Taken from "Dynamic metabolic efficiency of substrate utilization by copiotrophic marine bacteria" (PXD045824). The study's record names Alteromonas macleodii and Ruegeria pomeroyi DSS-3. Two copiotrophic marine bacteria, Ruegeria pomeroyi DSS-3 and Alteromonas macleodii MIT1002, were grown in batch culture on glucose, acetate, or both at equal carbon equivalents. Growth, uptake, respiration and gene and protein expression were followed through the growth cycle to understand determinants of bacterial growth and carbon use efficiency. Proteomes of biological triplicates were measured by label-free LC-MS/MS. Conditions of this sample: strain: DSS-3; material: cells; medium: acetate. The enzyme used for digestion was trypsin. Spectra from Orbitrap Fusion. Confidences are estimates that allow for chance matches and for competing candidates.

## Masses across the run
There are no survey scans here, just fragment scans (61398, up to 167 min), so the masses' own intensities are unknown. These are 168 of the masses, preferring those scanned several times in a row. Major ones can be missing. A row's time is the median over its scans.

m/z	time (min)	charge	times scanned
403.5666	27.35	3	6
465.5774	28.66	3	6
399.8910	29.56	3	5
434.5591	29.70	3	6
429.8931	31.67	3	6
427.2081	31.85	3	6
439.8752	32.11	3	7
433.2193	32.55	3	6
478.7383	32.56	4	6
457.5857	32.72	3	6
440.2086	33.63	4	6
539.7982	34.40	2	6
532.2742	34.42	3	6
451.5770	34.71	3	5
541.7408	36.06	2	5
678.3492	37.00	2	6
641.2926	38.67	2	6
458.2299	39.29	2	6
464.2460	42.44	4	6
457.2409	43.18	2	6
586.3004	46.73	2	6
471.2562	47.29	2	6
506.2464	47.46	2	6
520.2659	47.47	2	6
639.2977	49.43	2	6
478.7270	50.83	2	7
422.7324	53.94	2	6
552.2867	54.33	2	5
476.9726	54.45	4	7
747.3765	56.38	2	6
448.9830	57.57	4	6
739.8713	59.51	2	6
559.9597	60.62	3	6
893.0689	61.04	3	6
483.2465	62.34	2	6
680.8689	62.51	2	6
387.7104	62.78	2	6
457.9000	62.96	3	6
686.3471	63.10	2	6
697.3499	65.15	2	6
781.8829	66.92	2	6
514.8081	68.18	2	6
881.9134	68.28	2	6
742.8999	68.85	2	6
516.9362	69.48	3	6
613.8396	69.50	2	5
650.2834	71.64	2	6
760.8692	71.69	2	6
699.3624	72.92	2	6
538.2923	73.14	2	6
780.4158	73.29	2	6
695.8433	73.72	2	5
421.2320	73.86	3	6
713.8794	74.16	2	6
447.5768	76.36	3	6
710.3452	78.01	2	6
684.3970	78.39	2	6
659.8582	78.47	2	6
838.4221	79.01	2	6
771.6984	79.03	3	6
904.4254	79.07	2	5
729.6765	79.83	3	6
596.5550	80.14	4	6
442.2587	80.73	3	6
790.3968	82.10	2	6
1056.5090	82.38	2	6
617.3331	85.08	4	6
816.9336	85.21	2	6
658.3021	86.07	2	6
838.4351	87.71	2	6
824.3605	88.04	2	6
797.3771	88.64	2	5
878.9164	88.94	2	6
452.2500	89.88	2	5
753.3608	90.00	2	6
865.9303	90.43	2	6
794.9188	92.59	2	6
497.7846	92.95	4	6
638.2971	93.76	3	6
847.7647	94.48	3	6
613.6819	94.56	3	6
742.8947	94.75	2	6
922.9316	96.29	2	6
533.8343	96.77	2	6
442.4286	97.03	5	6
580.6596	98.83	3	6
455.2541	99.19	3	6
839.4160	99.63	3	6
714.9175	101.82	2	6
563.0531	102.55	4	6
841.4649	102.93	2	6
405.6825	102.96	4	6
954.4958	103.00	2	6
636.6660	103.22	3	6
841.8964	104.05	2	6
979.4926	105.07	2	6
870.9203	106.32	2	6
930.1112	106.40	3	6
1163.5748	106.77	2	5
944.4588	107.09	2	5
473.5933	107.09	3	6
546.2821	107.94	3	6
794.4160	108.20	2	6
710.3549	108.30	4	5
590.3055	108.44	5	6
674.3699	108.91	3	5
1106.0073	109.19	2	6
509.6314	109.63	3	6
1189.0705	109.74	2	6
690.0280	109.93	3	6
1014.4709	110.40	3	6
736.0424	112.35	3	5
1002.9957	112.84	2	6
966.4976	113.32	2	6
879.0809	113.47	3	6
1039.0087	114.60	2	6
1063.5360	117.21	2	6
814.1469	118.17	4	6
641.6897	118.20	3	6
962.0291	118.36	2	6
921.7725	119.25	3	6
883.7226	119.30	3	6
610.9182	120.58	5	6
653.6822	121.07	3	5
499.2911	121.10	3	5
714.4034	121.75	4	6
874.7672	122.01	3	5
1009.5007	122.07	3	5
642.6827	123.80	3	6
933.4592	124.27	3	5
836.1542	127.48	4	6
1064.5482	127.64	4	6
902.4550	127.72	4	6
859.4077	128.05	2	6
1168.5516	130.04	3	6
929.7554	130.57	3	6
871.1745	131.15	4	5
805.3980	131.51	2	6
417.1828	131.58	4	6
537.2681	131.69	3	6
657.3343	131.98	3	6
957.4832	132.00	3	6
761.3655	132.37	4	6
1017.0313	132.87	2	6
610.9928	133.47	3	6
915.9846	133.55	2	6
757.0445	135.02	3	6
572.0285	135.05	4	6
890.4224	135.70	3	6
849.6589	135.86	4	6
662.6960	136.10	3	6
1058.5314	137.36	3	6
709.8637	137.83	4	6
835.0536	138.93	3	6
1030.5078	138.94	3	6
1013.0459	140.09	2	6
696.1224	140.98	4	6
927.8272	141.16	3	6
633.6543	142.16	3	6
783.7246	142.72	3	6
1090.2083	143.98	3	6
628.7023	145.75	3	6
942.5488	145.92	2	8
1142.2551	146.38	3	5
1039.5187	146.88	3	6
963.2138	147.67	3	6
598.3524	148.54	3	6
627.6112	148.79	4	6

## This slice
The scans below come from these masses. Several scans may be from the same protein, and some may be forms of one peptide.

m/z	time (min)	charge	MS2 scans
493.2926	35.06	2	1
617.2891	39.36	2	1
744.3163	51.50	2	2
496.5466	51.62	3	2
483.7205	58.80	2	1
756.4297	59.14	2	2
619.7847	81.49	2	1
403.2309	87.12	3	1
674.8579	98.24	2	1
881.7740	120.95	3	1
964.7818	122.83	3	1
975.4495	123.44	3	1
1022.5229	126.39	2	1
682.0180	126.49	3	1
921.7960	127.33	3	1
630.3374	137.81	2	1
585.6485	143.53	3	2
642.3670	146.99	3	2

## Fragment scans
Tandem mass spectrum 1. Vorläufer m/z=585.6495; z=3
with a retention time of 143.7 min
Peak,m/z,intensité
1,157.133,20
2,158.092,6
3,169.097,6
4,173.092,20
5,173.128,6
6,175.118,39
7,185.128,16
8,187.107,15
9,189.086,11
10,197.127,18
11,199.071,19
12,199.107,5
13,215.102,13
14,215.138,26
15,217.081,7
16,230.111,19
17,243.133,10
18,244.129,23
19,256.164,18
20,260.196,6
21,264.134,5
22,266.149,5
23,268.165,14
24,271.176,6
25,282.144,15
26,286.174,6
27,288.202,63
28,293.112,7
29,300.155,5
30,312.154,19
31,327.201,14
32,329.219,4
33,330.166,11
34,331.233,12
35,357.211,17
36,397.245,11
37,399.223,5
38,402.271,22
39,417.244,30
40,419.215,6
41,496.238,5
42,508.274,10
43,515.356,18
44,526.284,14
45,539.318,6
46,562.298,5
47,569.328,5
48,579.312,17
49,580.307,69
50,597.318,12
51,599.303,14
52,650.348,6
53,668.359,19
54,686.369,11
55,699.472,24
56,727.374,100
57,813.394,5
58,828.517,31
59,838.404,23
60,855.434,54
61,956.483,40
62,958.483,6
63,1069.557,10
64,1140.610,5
Labelled peaks: y1 +R = 175.118, y2 +I = 288.202, y3 +E = 417.244, y4 +Y = 580.307, y5 +F = 727.374, y6 +Q = 855.434, y7 +T = 956.483, y8 +L = 1069.557, y9 +A = 1140.610, b2 +ES = 217.081, b3 +L = 330.166, b7 = 686.369, y1-NH3 = 158.092, y2-NH3 = 271.176, y4-H2O = 562.298, y4-NH3^2 = 282.144, y6-NH3 = 838.404, y6-H2O^2 = 419.215, b2-H2O = 199.071, b3-H2O = 312.154, b5-H2O = 526.284, b6-H2O = 597.318, b7-H2O = 668.359, a2 = 189.086, int. AL-CO = 157.133, int. TA = 173.092, int. AL = 185.128, int. LT-H2O = 197.127, int. LT = 215.138, int. TQ = 230.111, int. EI = 243.133, int. TAA = 244.129, int. AAL = 256.164, int. LTA-H2O = 268.165, int. LTA = 286.174, int. YE = 293.112, int. LTAA = 357.211
Matches:
1. ESLLTAALTQFYEIR (0.99)
Source protein: ATPase, AAA family (SPO2512, Q5LQH8)
Probable co-eluting peptide: VDPTTVEAIELAIAALK [z=3] - b2 = 215.102, y2 = 260.196, y3 = 331.233, y4 = 402.271, y5 = 515.356, y7 = 699.472, b8 = 813.394, y8 = 828.517

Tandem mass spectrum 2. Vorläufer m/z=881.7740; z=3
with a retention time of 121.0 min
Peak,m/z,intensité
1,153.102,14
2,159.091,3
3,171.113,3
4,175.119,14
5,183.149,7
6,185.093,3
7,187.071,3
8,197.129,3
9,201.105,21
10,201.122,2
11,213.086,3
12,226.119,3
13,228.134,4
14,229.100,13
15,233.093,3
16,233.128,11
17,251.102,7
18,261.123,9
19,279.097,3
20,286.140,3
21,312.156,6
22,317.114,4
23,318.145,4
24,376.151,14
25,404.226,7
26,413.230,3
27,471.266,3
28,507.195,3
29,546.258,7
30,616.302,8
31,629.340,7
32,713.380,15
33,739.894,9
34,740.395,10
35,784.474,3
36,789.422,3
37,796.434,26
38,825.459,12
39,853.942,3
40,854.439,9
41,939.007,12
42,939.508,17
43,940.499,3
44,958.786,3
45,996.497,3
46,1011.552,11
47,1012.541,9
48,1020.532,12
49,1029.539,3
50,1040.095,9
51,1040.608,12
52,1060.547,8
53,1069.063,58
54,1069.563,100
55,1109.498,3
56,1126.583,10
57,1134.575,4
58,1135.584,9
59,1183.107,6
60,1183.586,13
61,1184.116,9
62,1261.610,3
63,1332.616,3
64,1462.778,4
Labelled peaks: y1 +R = 175.119, y5 = 471.266, y7 +GT = 629.340, y9 +PV = 825.459, y9^2 = 413.230, y10 +W = 1011.552, y11 +D = 1126.583, y14^2 +PVR = 739.894, y15^2 +L = 796.434, y16^2 +D = 853.942, y18^2 +GL = 939.007, y19^2 +Y = 1020.532, y20^2 +P = 1069.063, y21^2 +M = 1134.575, y22^2 +P = 1183.107, b2 +YD = 279.097, b3 +P = 376.151, b4 +M = 507.195, y9-H2O^2 = 404.226, y20-NH3^2 = 1060.547, a2 = 251.102, int. PGA = 226.119, int. GLD = 286.140, int. PYG = 318.145, int. PYGLD = 546.258, imm. W = 159.091, y14^2 iso1 = 740.395, y18^2 iso1 = 939.508, y20^2 iso1 = 1069.563
Matches:
1. YDPMPYGLDLPVRDWPVGTPGAAR (0.99)
Source protein: GST N-terminal domain-containing protein (SPO0403, Q5LWD9)

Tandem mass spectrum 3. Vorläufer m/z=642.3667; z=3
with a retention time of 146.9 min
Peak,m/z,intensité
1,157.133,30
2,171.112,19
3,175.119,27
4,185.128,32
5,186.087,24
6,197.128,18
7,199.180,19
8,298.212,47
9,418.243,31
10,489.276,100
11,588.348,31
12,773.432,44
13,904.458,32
Labelled peaks: y1 +R = 175.119, y4 +ATA = 418.243, y5 +A = 489.276, y6 +V = 588.348, y8 +GQ = 773.432, y9 +M = 904.458, b2 +AL = 185.128, b3 +L = 298.212, a2 = 157.133, int. VA = 171.112, int. GQ = 186.087
Matches:
1. ALLLTPLADLMGQVAATAR (0.90)
Source protein: Recombination protein RecR (recR, Q5LMJ4)

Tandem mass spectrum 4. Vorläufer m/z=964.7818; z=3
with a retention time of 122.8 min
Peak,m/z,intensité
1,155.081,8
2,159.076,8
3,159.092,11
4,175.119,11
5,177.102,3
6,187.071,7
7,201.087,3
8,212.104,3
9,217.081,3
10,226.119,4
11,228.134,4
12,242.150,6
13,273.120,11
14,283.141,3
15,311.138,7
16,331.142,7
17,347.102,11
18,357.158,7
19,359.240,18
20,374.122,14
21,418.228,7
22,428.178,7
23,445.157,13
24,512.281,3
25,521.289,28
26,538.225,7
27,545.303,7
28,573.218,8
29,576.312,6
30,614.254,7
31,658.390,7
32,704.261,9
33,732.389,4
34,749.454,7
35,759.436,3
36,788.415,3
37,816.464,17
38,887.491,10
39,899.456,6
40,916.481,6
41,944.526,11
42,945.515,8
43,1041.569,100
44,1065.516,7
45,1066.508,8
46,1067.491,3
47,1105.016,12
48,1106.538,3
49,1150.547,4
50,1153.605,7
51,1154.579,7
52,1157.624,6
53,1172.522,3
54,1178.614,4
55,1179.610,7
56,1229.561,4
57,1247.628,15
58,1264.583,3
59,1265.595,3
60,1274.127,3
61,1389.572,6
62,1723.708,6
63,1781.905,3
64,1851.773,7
Labelled peaks: y1 +R = 175.119, y3 +LA = 359.240, y5 +AD = 545.303, y6 +L = 658.390, y7 +T = 759.436, y8 +G = 816.464, y9 +A = 887.491, y11 +PG = 1041.569, y11^2 = 521.289, b2 +GE = 187.071, b3 +C[+57.0215] = 347.102, b11 = 1389.572, y11-H2O^2 = 512.281, y12-H2O^2 = 576.312, a2 = 159.076, int. PG = 155.081, int. QP = 226.119, int. QL = 242.150, int. QPG = 283.141, int. PMQ = 357.158
Matches:
1. GEC[+57.0215]PMQLLHC[+57.0215]YEGFQPGAGTLADLAR isolated at M+1 (0.85)
Source protein: GST N-terminal domain-containing protein (SPO0403, Q5LWD9)

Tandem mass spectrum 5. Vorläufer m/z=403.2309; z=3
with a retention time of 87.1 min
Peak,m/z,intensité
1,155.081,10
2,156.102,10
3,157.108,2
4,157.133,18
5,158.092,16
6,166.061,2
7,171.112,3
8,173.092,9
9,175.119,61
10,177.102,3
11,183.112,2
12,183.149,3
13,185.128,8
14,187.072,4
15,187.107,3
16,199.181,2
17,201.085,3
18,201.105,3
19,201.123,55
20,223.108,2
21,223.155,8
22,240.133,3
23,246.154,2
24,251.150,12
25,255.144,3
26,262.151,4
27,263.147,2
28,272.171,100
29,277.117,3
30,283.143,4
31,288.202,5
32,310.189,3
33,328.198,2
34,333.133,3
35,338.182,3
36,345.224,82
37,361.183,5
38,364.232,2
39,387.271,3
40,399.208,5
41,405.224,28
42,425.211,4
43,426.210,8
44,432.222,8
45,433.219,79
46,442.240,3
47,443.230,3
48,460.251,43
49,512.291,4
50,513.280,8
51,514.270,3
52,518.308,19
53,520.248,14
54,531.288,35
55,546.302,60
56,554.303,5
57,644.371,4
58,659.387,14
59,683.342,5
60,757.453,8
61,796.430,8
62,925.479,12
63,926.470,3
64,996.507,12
Labelled peaks: y1 +R = 175.119, y2 +L = 288.202, y3 +G = 345.224, y4 +D = 460.251, y5 +A = 531.288, y6 +L = 644.371, y7 +L = 757.453, b2 +EA = 201.085, y1-H2O = 157.108, y1-NH3 = 158.092, y3-NH3 = 328.198, y4-H2O = 442.240, y5-H2O = 513.280, b4-H2O = 433.219, b5-H2O = 546.302, b6-H2O = 659.387, a2 = 173.092, int. AL-CO = 157.133, int. GL = 171.112, int. AL = 185.128, int. AD = 187.072, int. LH-CO = 223.155, int. LH = 251.150, int. LHL = 364.232
Matches:
1. EALHLLADGLR (0.99)
Source protein: Transcriptional regulator, LuxR family (SPO1764, Q5LSK3)

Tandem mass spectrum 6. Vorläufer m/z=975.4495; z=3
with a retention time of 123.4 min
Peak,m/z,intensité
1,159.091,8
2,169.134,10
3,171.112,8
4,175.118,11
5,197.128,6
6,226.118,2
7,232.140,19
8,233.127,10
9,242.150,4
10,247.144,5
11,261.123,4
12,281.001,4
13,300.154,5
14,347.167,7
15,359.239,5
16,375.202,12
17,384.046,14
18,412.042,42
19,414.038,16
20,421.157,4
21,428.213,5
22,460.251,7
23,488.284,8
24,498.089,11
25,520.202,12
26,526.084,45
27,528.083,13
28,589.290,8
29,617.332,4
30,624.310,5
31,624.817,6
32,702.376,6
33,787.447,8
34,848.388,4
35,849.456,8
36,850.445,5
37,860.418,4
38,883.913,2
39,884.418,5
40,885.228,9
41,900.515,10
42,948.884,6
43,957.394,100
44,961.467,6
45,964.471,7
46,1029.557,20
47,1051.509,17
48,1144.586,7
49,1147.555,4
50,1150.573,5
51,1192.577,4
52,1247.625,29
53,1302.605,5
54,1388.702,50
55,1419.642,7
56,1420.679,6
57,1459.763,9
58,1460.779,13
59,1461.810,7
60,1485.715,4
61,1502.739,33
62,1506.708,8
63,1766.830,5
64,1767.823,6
Labelled peaks: y1 +R = 175.118, y2 +G = 232.140, y3 +D = 347.167, y4 +L = 460.251, y5 +E = 589.290, y6 +L = 702.376, y8 +DF = 964.471, y9 +S = 1051.509, y10 +V = 1150.573, y11 +P = 1247.625, y11^2 = 624.310, y14 +SGD = 1506.708, y16 +PY = 1766.830, y16^2 = 883.913, b2 +AV = 171.112, b3 +E = 300.154, b5 +AG = 428.213, int. AGP = 226.118, int. C[+57.0215]PY = 421.157, int. PYSGD = 520.202, y11^2 iso1 = 624.817, y16^2 iso1 = 884.418, y16 iso1 = 1767.823
Matches:
1. AVEAGPSVNTAC[+57.0215]PYSGDPVSDFLELDGR isolated at M+1 (0.80)
2. AVEAGPSVN[+0.9840]TAC[+57.0215]PYSGDPVSDFLELDGR (0.20)
A deamidated peptide is hard to tell from a heavier isotope of the unmodified one.
Source protein: GST N-terminal domain-containing protein (SPO0403, Q5LWD9)

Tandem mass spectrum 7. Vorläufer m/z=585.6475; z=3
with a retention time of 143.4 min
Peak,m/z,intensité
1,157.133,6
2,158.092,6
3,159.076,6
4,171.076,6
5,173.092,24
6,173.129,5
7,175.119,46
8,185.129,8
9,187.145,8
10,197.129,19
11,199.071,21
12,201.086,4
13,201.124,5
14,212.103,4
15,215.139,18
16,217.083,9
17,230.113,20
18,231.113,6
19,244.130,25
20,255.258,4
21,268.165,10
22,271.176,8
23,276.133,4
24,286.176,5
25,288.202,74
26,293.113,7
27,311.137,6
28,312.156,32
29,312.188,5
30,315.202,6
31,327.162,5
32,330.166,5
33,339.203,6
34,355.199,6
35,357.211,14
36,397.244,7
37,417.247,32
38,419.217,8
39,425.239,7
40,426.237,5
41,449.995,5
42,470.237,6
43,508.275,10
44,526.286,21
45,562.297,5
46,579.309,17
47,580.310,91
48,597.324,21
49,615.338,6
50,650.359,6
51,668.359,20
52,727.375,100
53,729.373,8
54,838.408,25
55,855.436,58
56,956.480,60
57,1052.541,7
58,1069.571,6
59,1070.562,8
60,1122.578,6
Same precursor as scan 1 and at about the same time. Shared peaks include scan 1's y1, y2, y3, y4, y5, y6, y7 and y8.
Labelled peaks: y1 +R = 175.119, y2 +I = 288.202, y3 +E = 417.247, y4 +Y = 580.310, y5 +F = 727.375, y6 +Q = 855.436, y7 +T = 956.480, y8 +L = 1069.571, b2 +ES = 217.083, b3 +L = 330.166, b6 +LTA = 615.338, y1-NH3 = 158.092, y2-NH3 = 271.176, y4-H2O = 562.297, y6-NH3 = 838.408, y6-H2O^2 = 419.217, y7-NH3^2 = 470.237, y8-NH3 = 1052.541, y9-H2O = 1122.578, b2-H2O = 199.071, b3-H2O = 312.156, b4-H2O = 425.239, b5-H2O = 526.286, b6-H2O = 597.324, b7-H2O = 668.359, int. AL-CO = 157.133, int. TA = 173.092, int. SL-CO = 173.129, int. AL = 185.129, int. LT-CO = 187.145, int. LT-H2O = 197.129, int. SL = 201.124, int. TQ-H2O = 212.103, int. LT = 215.139, int. TQ = 230.113, int. TAA = 244.130, int. LTA-H2O = 268.165, int. QF = 276.133, int. LTA = 286.176, int. YE = 293.113, int. FY = 311.137, int. LTAA = 357.211
Matches:
1. ESLLTAALTQFYEIR (0.99)
Source protein: ATPase, AAA family (SPO2512, Q5LQH8)

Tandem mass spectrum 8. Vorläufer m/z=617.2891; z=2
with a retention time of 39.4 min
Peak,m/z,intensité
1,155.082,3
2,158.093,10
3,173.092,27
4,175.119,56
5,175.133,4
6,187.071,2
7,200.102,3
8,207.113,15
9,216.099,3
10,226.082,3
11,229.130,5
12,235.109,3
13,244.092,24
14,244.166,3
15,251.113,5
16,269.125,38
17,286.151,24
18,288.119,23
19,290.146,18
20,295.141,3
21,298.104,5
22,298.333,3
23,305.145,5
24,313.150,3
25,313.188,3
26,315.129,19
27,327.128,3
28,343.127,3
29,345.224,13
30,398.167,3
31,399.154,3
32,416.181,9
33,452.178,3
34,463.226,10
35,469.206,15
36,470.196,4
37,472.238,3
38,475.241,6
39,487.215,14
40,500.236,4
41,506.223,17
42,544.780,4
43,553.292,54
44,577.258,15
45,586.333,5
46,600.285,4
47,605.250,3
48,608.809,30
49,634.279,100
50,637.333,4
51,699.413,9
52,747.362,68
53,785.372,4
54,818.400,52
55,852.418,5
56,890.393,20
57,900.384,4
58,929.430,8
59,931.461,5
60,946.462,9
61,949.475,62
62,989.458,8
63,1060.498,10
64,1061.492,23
Labelled peaks: y1 +R = 175.119, y2 +D = 290.146, y4 +SE = 506.223, y5 +A = 577.258, y6 +G = 634.279, y7 +I = 747.362, y8 +A = 818.400, y9 +Q = 946.462, y10 +D = 1061.492, b2 +TA = 173.092, b3 +D = 288.119, b4 +Q = 416.181, b5 +A = 487.215, y1-NH3 = 158.093, y9-NH3 = 929.430, b2-H2O = 155.082, b4-H2O = 398.167, b4-NH3 = 399.154, b5-H2O = 469.206, int. AD = 187.071, int. QA = 200.102, int. GAS = 216.099, int. DQ = 244.092, int. QAI = 313.188, int. ADQ = 315.129
Matches:
1. TADQAIGASEDR (0.99)
Source protein: DNA binding protein, putative (SPO1439, Q5LTH5)
Probable co-eluting peptide: ERPSQYEVAR [z=2] - b2 = 286.151, y3 = 345.224, y5 = 637.333, y7 = 852.418, y8 = 949.475

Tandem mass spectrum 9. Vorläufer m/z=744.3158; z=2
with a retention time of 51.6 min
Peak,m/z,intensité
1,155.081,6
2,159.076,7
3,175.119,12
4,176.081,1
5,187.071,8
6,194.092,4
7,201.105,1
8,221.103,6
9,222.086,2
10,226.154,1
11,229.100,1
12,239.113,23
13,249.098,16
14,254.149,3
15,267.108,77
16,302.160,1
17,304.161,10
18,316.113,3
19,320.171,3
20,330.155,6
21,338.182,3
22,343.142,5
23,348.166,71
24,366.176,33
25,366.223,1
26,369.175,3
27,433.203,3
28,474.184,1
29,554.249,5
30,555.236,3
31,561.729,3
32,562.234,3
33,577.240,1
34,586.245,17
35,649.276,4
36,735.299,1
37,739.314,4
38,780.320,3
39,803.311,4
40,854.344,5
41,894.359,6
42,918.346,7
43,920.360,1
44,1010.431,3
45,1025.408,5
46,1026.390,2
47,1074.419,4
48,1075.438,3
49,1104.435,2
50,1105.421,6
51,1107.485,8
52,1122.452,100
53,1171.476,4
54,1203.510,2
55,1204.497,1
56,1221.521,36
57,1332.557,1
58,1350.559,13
Labelled peaks: y1 +R = 175.119, y2 +E = 304.161, y3 +E = 433.203, y5 +SE = 649.276, y6 +M = 780.320, y7 +N = 894.359, y8 +M = 1025.408, y9 +P = 1122.452, y9^2 = 561.729, y10 +V = 1221.521, y11 +E = 1350.559, b2 +HE = 267.108, b3 +V = 366.176, y9-H2O = 1104.435, y9-NH3 = 1105.421, y10-H2O = 1203.510, y10-NH3 = 1204.497, y11-H2O = 1332.557, b2-H2O = 249.098, b3-H2O = 348.166, a2 = 239.113, a3 = 338.182, int. PM-CO = 201.105, int. PM = 229.100, int. PMN = 343.142, int. PMNM = 474.184, y9^2 iso1 = 562.234
Matches:
1. HEVPMNMSEEER (0.95)
Source protein: Fe2OG dioxygenase domain-containing protein (SPO0491, Q5LW52)
Probable co-eluting peptide: DAEPGVDTM[+15.9949]C[+57.0215]GYR [z=2] - b2 = 187.071, b3 = 316.113, y4 = 555.236, y6 = 803.311, y7 = 918.346

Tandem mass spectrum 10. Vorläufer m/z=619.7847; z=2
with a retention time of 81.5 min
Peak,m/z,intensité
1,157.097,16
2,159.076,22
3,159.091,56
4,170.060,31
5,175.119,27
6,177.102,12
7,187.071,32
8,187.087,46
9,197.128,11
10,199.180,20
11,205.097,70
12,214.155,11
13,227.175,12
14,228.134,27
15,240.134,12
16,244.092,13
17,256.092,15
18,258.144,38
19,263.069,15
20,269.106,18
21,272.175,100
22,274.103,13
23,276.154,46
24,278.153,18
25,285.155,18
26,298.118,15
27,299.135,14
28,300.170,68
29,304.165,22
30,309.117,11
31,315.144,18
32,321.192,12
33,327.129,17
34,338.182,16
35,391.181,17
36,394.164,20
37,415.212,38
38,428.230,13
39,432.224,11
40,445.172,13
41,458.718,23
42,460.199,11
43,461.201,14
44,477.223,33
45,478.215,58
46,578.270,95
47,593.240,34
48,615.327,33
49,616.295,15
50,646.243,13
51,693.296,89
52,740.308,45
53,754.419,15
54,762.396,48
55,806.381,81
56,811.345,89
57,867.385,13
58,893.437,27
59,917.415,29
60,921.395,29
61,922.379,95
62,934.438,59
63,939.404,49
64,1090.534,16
Labelled peaks: y2 +EK = 276.154, y3 +D = 391.181, y4 +S = 478.215, y5 +D = 593.240, y6 +F = 740.308, y7 +A = 811.345, y8 +Q = 939.404, b2 +LW = 300.170, b3 +Q = 428.230, y2-H2O = 258.144, y4-H2O = 460.199, y8-H2O = 921.395, y8-NH3 = 922.379, y8-H2O^2 = 461.201, a2 = 272.175, imm. W = 159.091
Matches:
1. LWQAFDSDEK (0.99)
Source protein: ATPase, AAA family (SPO2512, Q5LQH8)

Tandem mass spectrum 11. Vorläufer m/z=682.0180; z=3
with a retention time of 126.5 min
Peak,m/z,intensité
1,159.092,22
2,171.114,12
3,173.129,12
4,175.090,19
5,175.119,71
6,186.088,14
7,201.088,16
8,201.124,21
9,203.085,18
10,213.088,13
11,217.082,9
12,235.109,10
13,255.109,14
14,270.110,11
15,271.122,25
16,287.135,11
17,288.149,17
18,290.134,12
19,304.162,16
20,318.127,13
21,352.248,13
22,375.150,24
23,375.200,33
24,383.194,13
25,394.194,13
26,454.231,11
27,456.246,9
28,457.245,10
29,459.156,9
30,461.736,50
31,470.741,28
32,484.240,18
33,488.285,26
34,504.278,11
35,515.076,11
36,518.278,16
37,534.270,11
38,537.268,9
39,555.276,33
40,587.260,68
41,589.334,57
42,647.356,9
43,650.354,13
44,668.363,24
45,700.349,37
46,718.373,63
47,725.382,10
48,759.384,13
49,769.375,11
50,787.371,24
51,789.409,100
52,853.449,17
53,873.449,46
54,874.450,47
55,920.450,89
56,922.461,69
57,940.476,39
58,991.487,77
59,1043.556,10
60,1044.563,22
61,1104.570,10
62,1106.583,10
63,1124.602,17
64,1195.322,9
Labelled peaks: y1 +R = 175.119, y2 +E = 304.162, y3 +A = 375.200, y4 +L = 488.285, y5 +T = 589.334, y6 +E = 718.373, y7 +A = 789.409, y8 +M = 920.450, y9 +A = 991.487, y10 +L = 1104.570, b5 = 484.240, b6 +A = 555.276, b7 +L = 668.363, b8 +G = 725.382, b9 +Q = 853.449, b10 +S = 940.476, b12 +LA = 1124.602, y2-NH3 = 287.135, b6-H2O = 537.268, b7-H2O = 650.354, b10-H2O = 922.461, b12-H2O = 1106.583, a2 = 171.114, a5 = 456.246, int. SL-CO = 173.129, int. AM-CO = 175.090, int. GQ = 186.088, int. AE = 201.088, int. SL = 201.124, int. AM = 203.085, int. PD = 213.088, int. PDG = 270.110, int. PDGI = 383.194, int. PDGIA = 454.231
Matches:
1. TPDGIALGQSLAMAETLAER (0.99)
Source protein: GST N-terminal domain-containing protein (SPO0403, Q5LWD9)

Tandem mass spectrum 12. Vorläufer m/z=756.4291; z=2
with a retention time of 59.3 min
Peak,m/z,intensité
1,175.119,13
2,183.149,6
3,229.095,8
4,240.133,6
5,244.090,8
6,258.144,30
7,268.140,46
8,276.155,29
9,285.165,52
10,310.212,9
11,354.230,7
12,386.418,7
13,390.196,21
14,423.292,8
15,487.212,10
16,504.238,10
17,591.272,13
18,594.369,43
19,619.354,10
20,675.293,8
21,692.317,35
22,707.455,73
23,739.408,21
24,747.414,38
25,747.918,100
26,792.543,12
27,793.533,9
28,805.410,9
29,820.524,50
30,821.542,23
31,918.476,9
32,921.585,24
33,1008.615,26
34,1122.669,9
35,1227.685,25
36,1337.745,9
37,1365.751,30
Labelled peaks: y2 +EK = 276.155, y3 +N = 390.196, y4 +N = 504.238, y5 +S = 591.272, y6 +T = 692.317, y7 +I = 805.410, y8 +I = 918.476, y11 +PIV = 1227.685, b2 +QR = 285.165, b5 +PIV = 594.369, b6 +I = 707.455, b6^2 = 354.230, b7 +I = 820.524, b8 +T = 921.585, b9 +S = 1008.615, b10 +N = 1122.669, b12 +NE = 1365.751, y2-H2O = 258.144, y4-NH3 = 487.212, y6-NH3 = 675.293, b2-NH3 = 268.140, a7 = 792.543, a12 = 1337.745, precursor-H2O^2 = 747.414, precursor-NH3^2 = 747.918, int. NE = 244.090, int. PIV = 310.212, int. PIVI = 423.292
Matches:
1. QRPIVIITSNNEK (0.99)
Source protein: ATPase, AAA family (SPO2512, Q5LQH8)

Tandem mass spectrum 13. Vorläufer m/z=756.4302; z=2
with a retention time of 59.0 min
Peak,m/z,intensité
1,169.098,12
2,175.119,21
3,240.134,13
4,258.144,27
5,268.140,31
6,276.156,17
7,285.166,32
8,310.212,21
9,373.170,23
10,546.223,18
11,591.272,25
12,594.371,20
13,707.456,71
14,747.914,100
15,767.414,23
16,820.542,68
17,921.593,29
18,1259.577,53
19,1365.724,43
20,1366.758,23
Same precursor as scan 12 and at about the same time. The peaks in common include scan 12's b2, b5, b6, b7, b8, y2 and y5.
Labelled peaks: y2 +EK = 276.156, y5 +SNN = 591.272, b2 +QR = 285.166, b5 +PIV = 594.371, b6 +I = 707.456, b7 +I = 820.542, b8 +T = 921.593, y2-H2O = 258.144, y3-NH3 = 373.170, y12-NH3 = 1366.758, b2-NH3 = 268.140, precursor-NH3^2 = 747.914, int. PIV = 310.212
Matches:
1. QRPIVIITSNNEK (0.99)
Source protein: ATPase, AAA family (SPO2512, Q5LQH8)

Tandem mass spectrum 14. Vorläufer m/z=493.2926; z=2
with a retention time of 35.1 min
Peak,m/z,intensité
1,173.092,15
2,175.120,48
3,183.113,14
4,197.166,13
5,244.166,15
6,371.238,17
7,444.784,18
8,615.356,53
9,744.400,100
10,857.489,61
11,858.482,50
Labelled peaks: y1 +R = 175.120, y6 = 615.356, y7 +E = 744.400, y8 +L = 857.489
Matches:
1. KLEAQAVAR (0.99)
Source protein: Shikimate kinase (aroK, A0A9Q3WL04)

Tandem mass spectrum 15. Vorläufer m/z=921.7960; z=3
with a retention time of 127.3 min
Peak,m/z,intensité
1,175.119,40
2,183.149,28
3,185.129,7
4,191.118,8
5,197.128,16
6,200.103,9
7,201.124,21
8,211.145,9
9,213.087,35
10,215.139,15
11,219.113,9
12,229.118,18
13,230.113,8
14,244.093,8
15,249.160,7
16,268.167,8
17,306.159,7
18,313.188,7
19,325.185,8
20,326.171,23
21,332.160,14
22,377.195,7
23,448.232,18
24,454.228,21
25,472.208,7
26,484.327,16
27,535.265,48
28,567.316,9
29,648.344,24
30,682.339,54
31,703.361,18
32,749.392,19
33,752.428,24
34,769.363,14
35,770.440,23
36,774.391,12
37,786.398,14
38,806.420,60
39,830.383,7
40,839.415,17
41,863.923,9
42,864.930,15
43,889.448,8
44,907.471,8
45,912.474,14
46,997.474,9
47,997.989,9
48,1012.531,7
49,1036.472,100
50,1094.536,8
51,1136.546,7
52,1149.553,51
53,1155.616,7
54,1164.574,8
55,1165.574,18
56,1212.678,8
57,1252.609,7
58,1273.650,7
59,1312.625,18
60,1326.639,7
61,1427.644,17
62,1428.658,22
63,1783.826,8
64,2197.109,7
Labelled peaks: y1 +R = 175.119, y2 +M = 306.159, y3 +A = 377.195, y4 +A = 448.232, y5 +S = 535.265, y6 +I = 648.344, y7 +T = 749.392, y8 +G = 806.420, y10 +DD = 1036.472, y11 +L = 1149.553, y12 +Y = 1312.625, y13 +D = 1427.644, y17 = 1783.826, y19^2 +PI = 997.474, b2 +LT = 215.139, b8 = 770.440, b2-H2O = 197.128, b8-H2O = 752.428, int. PI-CO = 183.149, int. LA = 185.129, int. AQ = 200.103, int. SL = 201.124, int. PI = 211.145, int. LD = 229.118, int. SAA = 230.113, int. GGE = 244.093, int. PIG = 268.167, int. LAQ = 313.188, int. PIGG = 325.185, int. PIGGE = 454.228, int. PIGGEL = 567.316, y13 iso1 = 1428.658
Matches:
1. LTSLAQGVPIGGELDYLDDGTISAAMR (0.99)
Source protein: Recombination protein RecR (recR, Q5LMJ4)

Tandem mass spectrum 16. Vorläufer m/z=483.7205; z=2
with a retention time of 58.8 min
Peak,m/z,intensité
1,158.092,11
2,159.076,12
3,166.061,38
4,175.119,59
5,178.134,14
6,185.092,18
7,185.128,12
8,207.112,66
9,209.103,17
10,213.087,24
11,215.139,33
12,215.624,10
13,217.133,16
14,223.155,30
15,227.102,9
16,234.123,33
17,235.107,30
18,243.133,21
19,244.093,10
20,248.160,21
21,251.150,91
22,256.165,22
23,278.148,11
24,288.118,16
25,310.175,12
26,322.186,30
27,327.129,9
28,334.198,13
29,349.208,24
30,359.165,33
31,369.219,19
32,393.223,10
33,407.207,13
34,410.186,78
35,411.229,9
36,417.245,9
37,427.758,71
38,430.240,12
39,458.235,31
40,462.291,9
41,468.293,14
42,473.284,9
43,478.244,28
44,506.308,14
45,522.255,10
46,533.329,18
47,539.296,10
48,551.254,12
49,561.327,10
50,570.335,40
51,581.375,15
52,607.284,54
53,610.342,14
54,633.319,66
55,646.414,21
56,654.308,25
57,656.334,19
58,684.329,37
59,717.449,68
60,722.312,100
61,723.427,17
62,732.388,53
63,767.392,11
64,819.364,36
Labelled peaks: y1 +R = 175.119, y3 +TM = 407.207, y4 +A = 478.244, y5 +E = 607.284, y6 +D = 722.312, y7 +P = 819.364, y7^2 = 410.186, y1-NH3 = 158.092, a2 = 217.133
Matches:
1. FPDEATMR (0.99)
Source protein: ATPase, AAA family (SPO2512, Q5LQH8)
Probable co-eluting peptide: LHALALTTK [z=2] - y2 = 248.160, b2 = 251.150, b3 = 322.186, y3 = 349.208, y4 = 462.291, b5 = 506.308, y5 = 533.329, y6 = 646.414, y7 = 717.449

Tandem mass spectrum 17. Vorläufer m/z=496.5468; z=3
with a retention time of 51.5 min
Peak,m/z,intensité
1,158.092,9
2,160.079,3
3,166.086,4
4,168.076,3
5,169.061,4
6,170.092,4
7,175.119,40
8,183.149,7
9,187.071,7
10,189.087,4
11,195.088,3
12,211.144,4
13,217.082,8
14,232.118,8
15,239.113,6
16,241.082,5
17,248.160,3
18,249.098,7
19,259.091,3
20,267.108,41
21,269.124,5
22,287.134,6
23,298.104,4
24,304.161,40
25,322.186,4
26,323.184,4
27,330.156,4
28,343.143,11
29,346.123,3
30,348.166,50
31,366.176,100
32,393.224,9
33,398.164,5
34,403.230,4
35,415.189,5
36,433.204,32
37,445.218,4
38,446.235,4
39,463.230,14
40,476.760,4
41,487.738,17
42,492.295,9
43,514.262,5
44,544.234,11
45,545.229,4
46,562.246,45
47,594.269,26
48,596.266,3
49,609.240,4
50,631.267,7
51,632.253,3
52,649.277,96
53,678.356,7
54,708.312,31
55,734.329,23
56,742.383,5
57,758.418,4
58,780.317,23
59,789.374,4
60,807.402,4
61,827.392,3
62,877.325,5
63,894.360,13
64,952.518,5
The same neutral mass as scan 9, in a different charge state and at about the same time. Shared peaks include that scan's b2, b3, y1, y2, y3, y5, y6 and y7.
Labelled peaks: y1 +R = 175.119, y2 +E = 304.161, y3 +E = 433.204, y4 +E = 562.246, y5 +S = 649.277, y6 +M = 780.317, y7 +N = 894.360, b2 +HE = 267.108, b3 +V = 366.176, b4 +P = 463.230, b4^2 = 232.118, b5 +M = 594.269, b6 +N = 708.312, y1-NH3 = 158.092, y2-NH3 = 287.134, y3-H2O = 415.189, y4-H2O = 544.234, y5-H2O = 631.267, y5-NH3 = 632.253, b2-H2O = 249.098, b3-H2O = 348.166, b4-H2O = 445.218, a2 = 239.113, int. SE-CO = 189.087, int. SE = 217.082, int. EE-H2O = 241.082, int. EE = 259.091, int. PMN = 343.143, int. SEE = 346.123
Matches:
1. HEVPMNMSEEER (0.99)
Source protein: Fe2OG dioxygenase domain-containing protein (SPO0491, Q5LW52)

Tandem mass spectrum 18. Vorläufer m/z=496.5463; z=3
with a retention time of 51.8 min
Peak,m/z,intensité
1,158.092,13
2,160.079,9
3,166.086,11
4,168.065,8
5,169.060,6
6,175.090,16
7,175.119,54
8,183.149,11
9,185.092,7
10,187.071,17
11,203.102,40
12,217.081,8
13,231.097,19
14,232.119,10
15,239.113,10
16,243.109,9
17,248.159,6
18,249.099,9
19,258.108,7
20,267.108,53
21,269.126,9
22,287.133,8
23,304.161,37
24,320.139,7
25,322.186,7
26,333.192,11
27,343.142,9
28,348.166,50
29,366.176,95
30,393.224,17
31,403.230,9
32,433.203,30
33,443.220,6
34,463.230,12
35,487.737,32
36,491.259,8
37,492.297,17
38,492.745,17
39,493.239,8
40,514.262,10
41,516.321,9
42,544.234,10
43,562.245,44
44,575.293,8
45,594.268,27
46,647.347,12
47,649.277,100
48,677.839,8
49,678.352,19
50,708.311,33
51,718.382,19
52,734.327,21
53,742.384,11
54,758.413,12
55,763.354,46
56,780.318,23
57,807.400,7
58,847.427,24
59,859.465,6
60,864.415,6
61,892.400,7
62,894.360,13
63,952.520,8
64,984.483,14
The same neutral mass as scan 9, at another charge and at about the same time. The peaks in common include that scan's b2, b3, y1, y2, y3, y5, y6 and y7.
Labelled peaks: y1 +R = 175.119, y2 +E = 304.161, y3 +E = 433.203, y4 +E = 562.245, y5 +S = 649.277, y6 +M = 780.318, y7 +N = 894.360, b2 +HE = 267.108, b3 +V = 366.176, b4 +P = 463.230, b4^2 = 232.119, b5 +M = 594.268, b6 +N = 708.311, y1-NH3 = 158.092, y2-NH3 = 287.133, y4-H2O = 544.234, b2-H2O = 249.099, b3-H2O = 348.166, a2 = 239.113, int. SE = 217.081, int. PMN = 343.142
Matches:
1. HEVPMNMSEEER (0.99)
Source protein: Fe2OG dioxygenase domain-containing protein (SPO0491, Q5LW52)
Probable co-eluting peptide: MADAIHEAGVQTSR [z=3] - y4 = 491.259, y6 = 647.347, y7 = 718.382, y8 = 847.427, y9 = 984.483

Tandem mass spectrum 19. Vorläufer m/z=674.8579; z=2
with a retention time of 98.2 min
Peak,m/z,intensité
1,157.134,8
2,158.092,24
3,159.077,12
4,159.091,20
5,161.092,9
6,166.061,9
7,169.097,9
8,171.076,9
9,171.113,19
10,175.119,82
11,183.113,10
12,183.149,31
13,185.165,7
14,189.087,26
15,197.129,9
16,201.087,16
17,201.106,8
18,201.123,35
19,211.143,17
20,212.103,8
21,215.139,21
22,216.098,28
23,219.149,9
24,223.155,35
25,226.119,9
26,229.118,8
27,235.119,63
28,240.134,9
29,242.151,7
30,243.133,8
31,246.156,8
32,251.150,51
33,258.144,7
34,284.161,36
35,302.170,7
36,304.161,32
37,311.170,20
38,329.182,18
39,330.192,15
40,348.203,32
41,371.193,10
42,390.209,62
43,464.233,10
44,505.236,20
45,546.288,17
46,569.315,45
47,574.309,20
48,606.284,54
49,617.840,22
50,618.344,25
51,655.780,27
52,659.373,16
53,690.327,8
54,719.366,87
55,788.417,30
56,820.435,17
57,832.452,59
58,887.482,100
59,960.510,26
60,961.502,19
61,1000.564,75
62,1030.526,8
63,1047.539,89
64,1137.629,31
Labelled peaks: y1 +R = 175.119, y2 +A = 246.156, y4 +SG = 390.209, y5 +D = 505.236, y6 +T = 606.284, y7 +L = 719.366, y8 +L = 832.452, y9 +Q = 960.510, y10 +S = 1047.539, b2 +ST = 189.087, b3 +I = 302.170, y1-NH3 = 158.092, b2-H2O = 171.076, b3-H2O = 284.161, b4-H2O = 371.193, a2 = 161.092, int. SGA = 216.098, int. ISQ-H2O = 311.170, int. ISQ = 329.182
Matches:
1. STISQLLTDSGAR (0.99)
Source protein: DNA binding protein, putative (SPO1439, Q5LTH5)

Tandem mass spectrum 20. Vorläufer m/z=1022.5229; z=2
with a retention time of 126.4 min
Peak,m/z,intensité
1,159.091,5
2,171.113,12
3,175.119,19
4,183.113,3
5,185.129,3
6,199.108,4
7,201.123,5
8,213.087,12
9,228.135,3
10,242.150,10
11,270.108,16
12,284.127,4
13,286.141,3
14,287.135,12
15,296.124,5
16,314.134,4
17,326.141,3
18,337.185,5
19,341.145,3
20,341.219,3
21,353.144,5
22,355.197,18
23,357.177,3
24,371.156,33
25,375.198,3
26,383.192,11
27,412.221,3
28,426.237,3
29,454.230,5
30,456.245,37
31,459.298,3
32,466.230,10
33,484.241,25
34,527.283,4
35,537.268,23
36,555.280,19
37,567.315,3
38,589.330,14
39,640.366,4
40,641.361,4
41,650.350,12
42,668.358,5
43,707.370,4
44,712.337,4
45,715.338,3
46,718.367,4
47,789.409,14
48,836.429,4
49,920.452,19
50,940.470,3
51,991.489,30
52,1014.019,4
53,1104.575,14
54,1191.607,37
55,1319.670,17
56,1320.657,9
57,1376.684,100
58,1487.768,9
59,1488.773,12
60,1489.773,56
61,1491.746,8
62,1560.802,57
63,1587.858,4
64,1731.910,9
Same neutral mass as scan 11, in a different charge state and at about the same time. Shared peaks include that scan's y1, y3, y5, y6, y7, y8, y9 and y10.
Labelled peaks: y1 +R = 175.119, y3 +AE = 375.198, y5 +TL = 589.330, y6 +E = 718.367, y7 +A = 789.409, y8 +M = 920.452, y9 +A = 991.489, y10 +L = 1104.575, y11 +S = 1191.607, y12 +Q = 1319.670, y13 +G = 1376.684, y14 +L = 1489.773, y15 +A = 1560.802, b2 +TP = 199.108, b3 +D = 314.134, b4 +G = 371.156, b5 +I = 484.241, b6 +A = 555.280, b7 +L = 668.358, b10 +GQS = 940.470, y2-NH3 = 287.135, b3-H2O = 296.124, b4-H2O = 353.144, b5-H2O = 466.230, b6-H2O = 537.268, b7-H2O = 650.350, b8-H2O = 707.370, a2 = 171.113, a3 = 286.141, a5 = 456.245, a6 = 527.283, a7 = 640.366, precursor-NH3^2 = 1014.019, int. SL-H2O = 183.113, int. IA = 185.129, int. SL = 201.123, int. PD = 213.087, int. GIA = 242.150, int. PDG = 270.108, int. DGIA = 357.177, int. PDGI = 383.192, int. PDGIA = 454.230, int. PDGIAL = 567.315
Matches:
1. TPDGIALGQSLAMAETLAER (0.99)
Source protein: GST N-terminal domain-containing protein (SPO0403, Q5LWD9)

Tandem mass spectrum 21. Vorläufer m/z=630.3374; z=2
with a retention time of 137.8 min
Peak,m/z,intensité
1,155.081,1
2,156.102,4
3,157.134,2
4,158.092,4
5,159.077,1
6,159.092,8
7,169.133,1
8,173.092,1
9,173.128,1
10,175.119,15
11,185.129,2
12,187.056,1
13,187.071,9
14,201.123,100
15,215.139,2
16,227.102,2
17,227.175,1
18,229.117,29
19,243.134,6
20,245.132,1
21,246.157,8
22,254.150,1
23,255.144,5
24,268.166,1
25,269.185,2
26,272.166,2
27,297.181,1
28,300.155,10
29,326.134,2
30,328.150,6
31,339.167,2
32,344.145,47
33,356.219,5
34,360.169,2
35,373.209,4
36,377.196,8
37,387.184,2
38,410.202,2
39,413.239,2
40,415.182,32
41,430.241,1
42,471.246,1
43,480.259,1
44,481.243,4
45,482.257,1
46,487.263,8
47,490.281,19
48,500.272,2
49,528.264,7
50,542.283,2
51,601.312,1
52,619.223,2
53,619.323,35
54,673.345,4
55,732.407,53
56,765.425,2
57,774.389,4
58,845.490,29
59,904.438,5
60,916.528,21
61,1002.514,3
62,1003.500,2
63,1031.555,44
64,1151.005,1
Labelled peaks: y1 +R = 175.119, y2 +A = 246.157, y3 +M = 377.196, y4 +L = 490.281, y5 +E = 619.323, y6 +I = 732.407, y7 +L = 845.490, y8 +A = 916.528, y9 +D = 1031.555, b2 +DI = 229.117, b3 +D = 344.145, b4 +A = 415.182, b5 +L = 528.264, y1-NH3 = 158.092, y3-NH3 = 360.169, y5-H2O = 601.312, b3-H2O = 326.134, a2 = 201.123, a4 = 387.184, a5 = 500.272, int. AL-CO = 157.134, int. DA-CO = 159.077, int. AL = 185.129, int. DA = 187.071, int. IE-CO = 215.139, int. LI = 227.175, int. IE = 243.134, int. LM = 245.132, int. IDA = 300.155, int. LIE = 356.219, int. IDAL = 413.239
Matches:
1. DIDALIELMAR (0.99)
Source protein: Recombination protein RecR (recR, Q5LMJ4)

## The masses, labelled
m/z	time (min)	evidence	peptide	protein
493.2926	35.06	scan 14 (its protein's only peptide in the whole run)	KLEAQAVAR	aroK (rests on one peptide)
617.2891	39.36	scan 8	TADQAIGASEDR	DNA binding protein, putative (Q5LTH5)
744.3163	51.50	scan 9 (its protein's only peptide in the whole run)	HEVPMNMSEEER	Fe2OG dioxygenase domain-containing protein (Q5LW52) (rests on one peptide)
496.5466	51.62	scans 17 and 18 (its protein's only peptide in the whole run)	HEVPMNMSEEER	Fe2OG dioxygenase domain-containing protein (Q5LW52) (rests on one peptide)
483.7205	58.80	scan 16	FPDEATMR	ATPase, AAA family (Q5LQH8)
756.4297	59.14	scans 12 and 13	QRPIVIITSNNEK	ATPase, AAA family (Q5LQH8)
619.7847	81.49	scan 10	LWQAFDSDEK	ATPase, AAA family (Q5LQH8)
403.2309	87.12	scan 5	EALHLLADGLR	Transcriptional regulator, LuxR family (Q5LSK3)
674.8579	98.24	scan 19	STISQLLTDSGAR	DNA binding protein, putative (Q5LTH5)
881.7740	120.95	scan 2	YDPMPYGLDLPVRDWPVGTPGAAR	GST N-terminal domain-containing protein (Q5LWD9)
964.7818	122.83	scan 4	GEC[+57.0215]PMQLLHC[+57.0215]YEGFQPGAGTLADLAR isolated at M+1	GST N-terminal domain-containing protein (Q5LWD9)
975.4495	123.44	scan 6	AVEAGPSVNTAC[+57.0215]PYSGDPVSDFLELDGR isolated at M+1 (uncertain)	GST N-terminal domain-containing protein (Q5LWD9)
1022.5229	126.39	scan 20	TPDGIALGQSLAMAETLAER	GST N-terminal domain-containing protein (Q5LWD9)
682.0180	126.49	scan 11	TPDGIALGQSLAMAETLAER	GST N-terminal domain-containing protein (Q5LWD9)
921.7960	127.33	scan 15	LTSLAQGVPIGGELDYLDDGTISAAMR	recR
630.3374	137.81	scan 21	DIDALIELMAR	recR
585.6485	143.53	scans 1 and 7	ESLLTAALTQFYEIR	ATPase, AAA family (Q5LQH8)
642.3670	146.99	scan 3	ALLLTPLADLMGQVAATAR	recR

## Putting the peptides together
- Scans 1, 7, 10, 12, 13 and 16: 4 peptides of ATPase, AAA family (SPO2512, Q5LQH8). These scans cover residues 102-111, 152-164, 181-188 and 200-214 of its 281 residues.
- Scans 2, 4, 6, 11 and 20: 4 peptides of GST N-terminal domain-containing protein (SPO0403, Q5LWD9). These scans cover residues 60-79, 112-137 and 210-261 of its 291 residues.
- Scans 3, 15 and 21: 3 peptides of Recombination protein RecR (recR, Q5LMJ4). These scans cover residues 7-17, 38-56 and 167-193 of its 198 residues.
- Scans 8 and 19: 2 peptides of DNA binding protein, putative (SPO1439, Q5LTH5). These scans cover residues 37-49 and 142-153 of its 283 residues.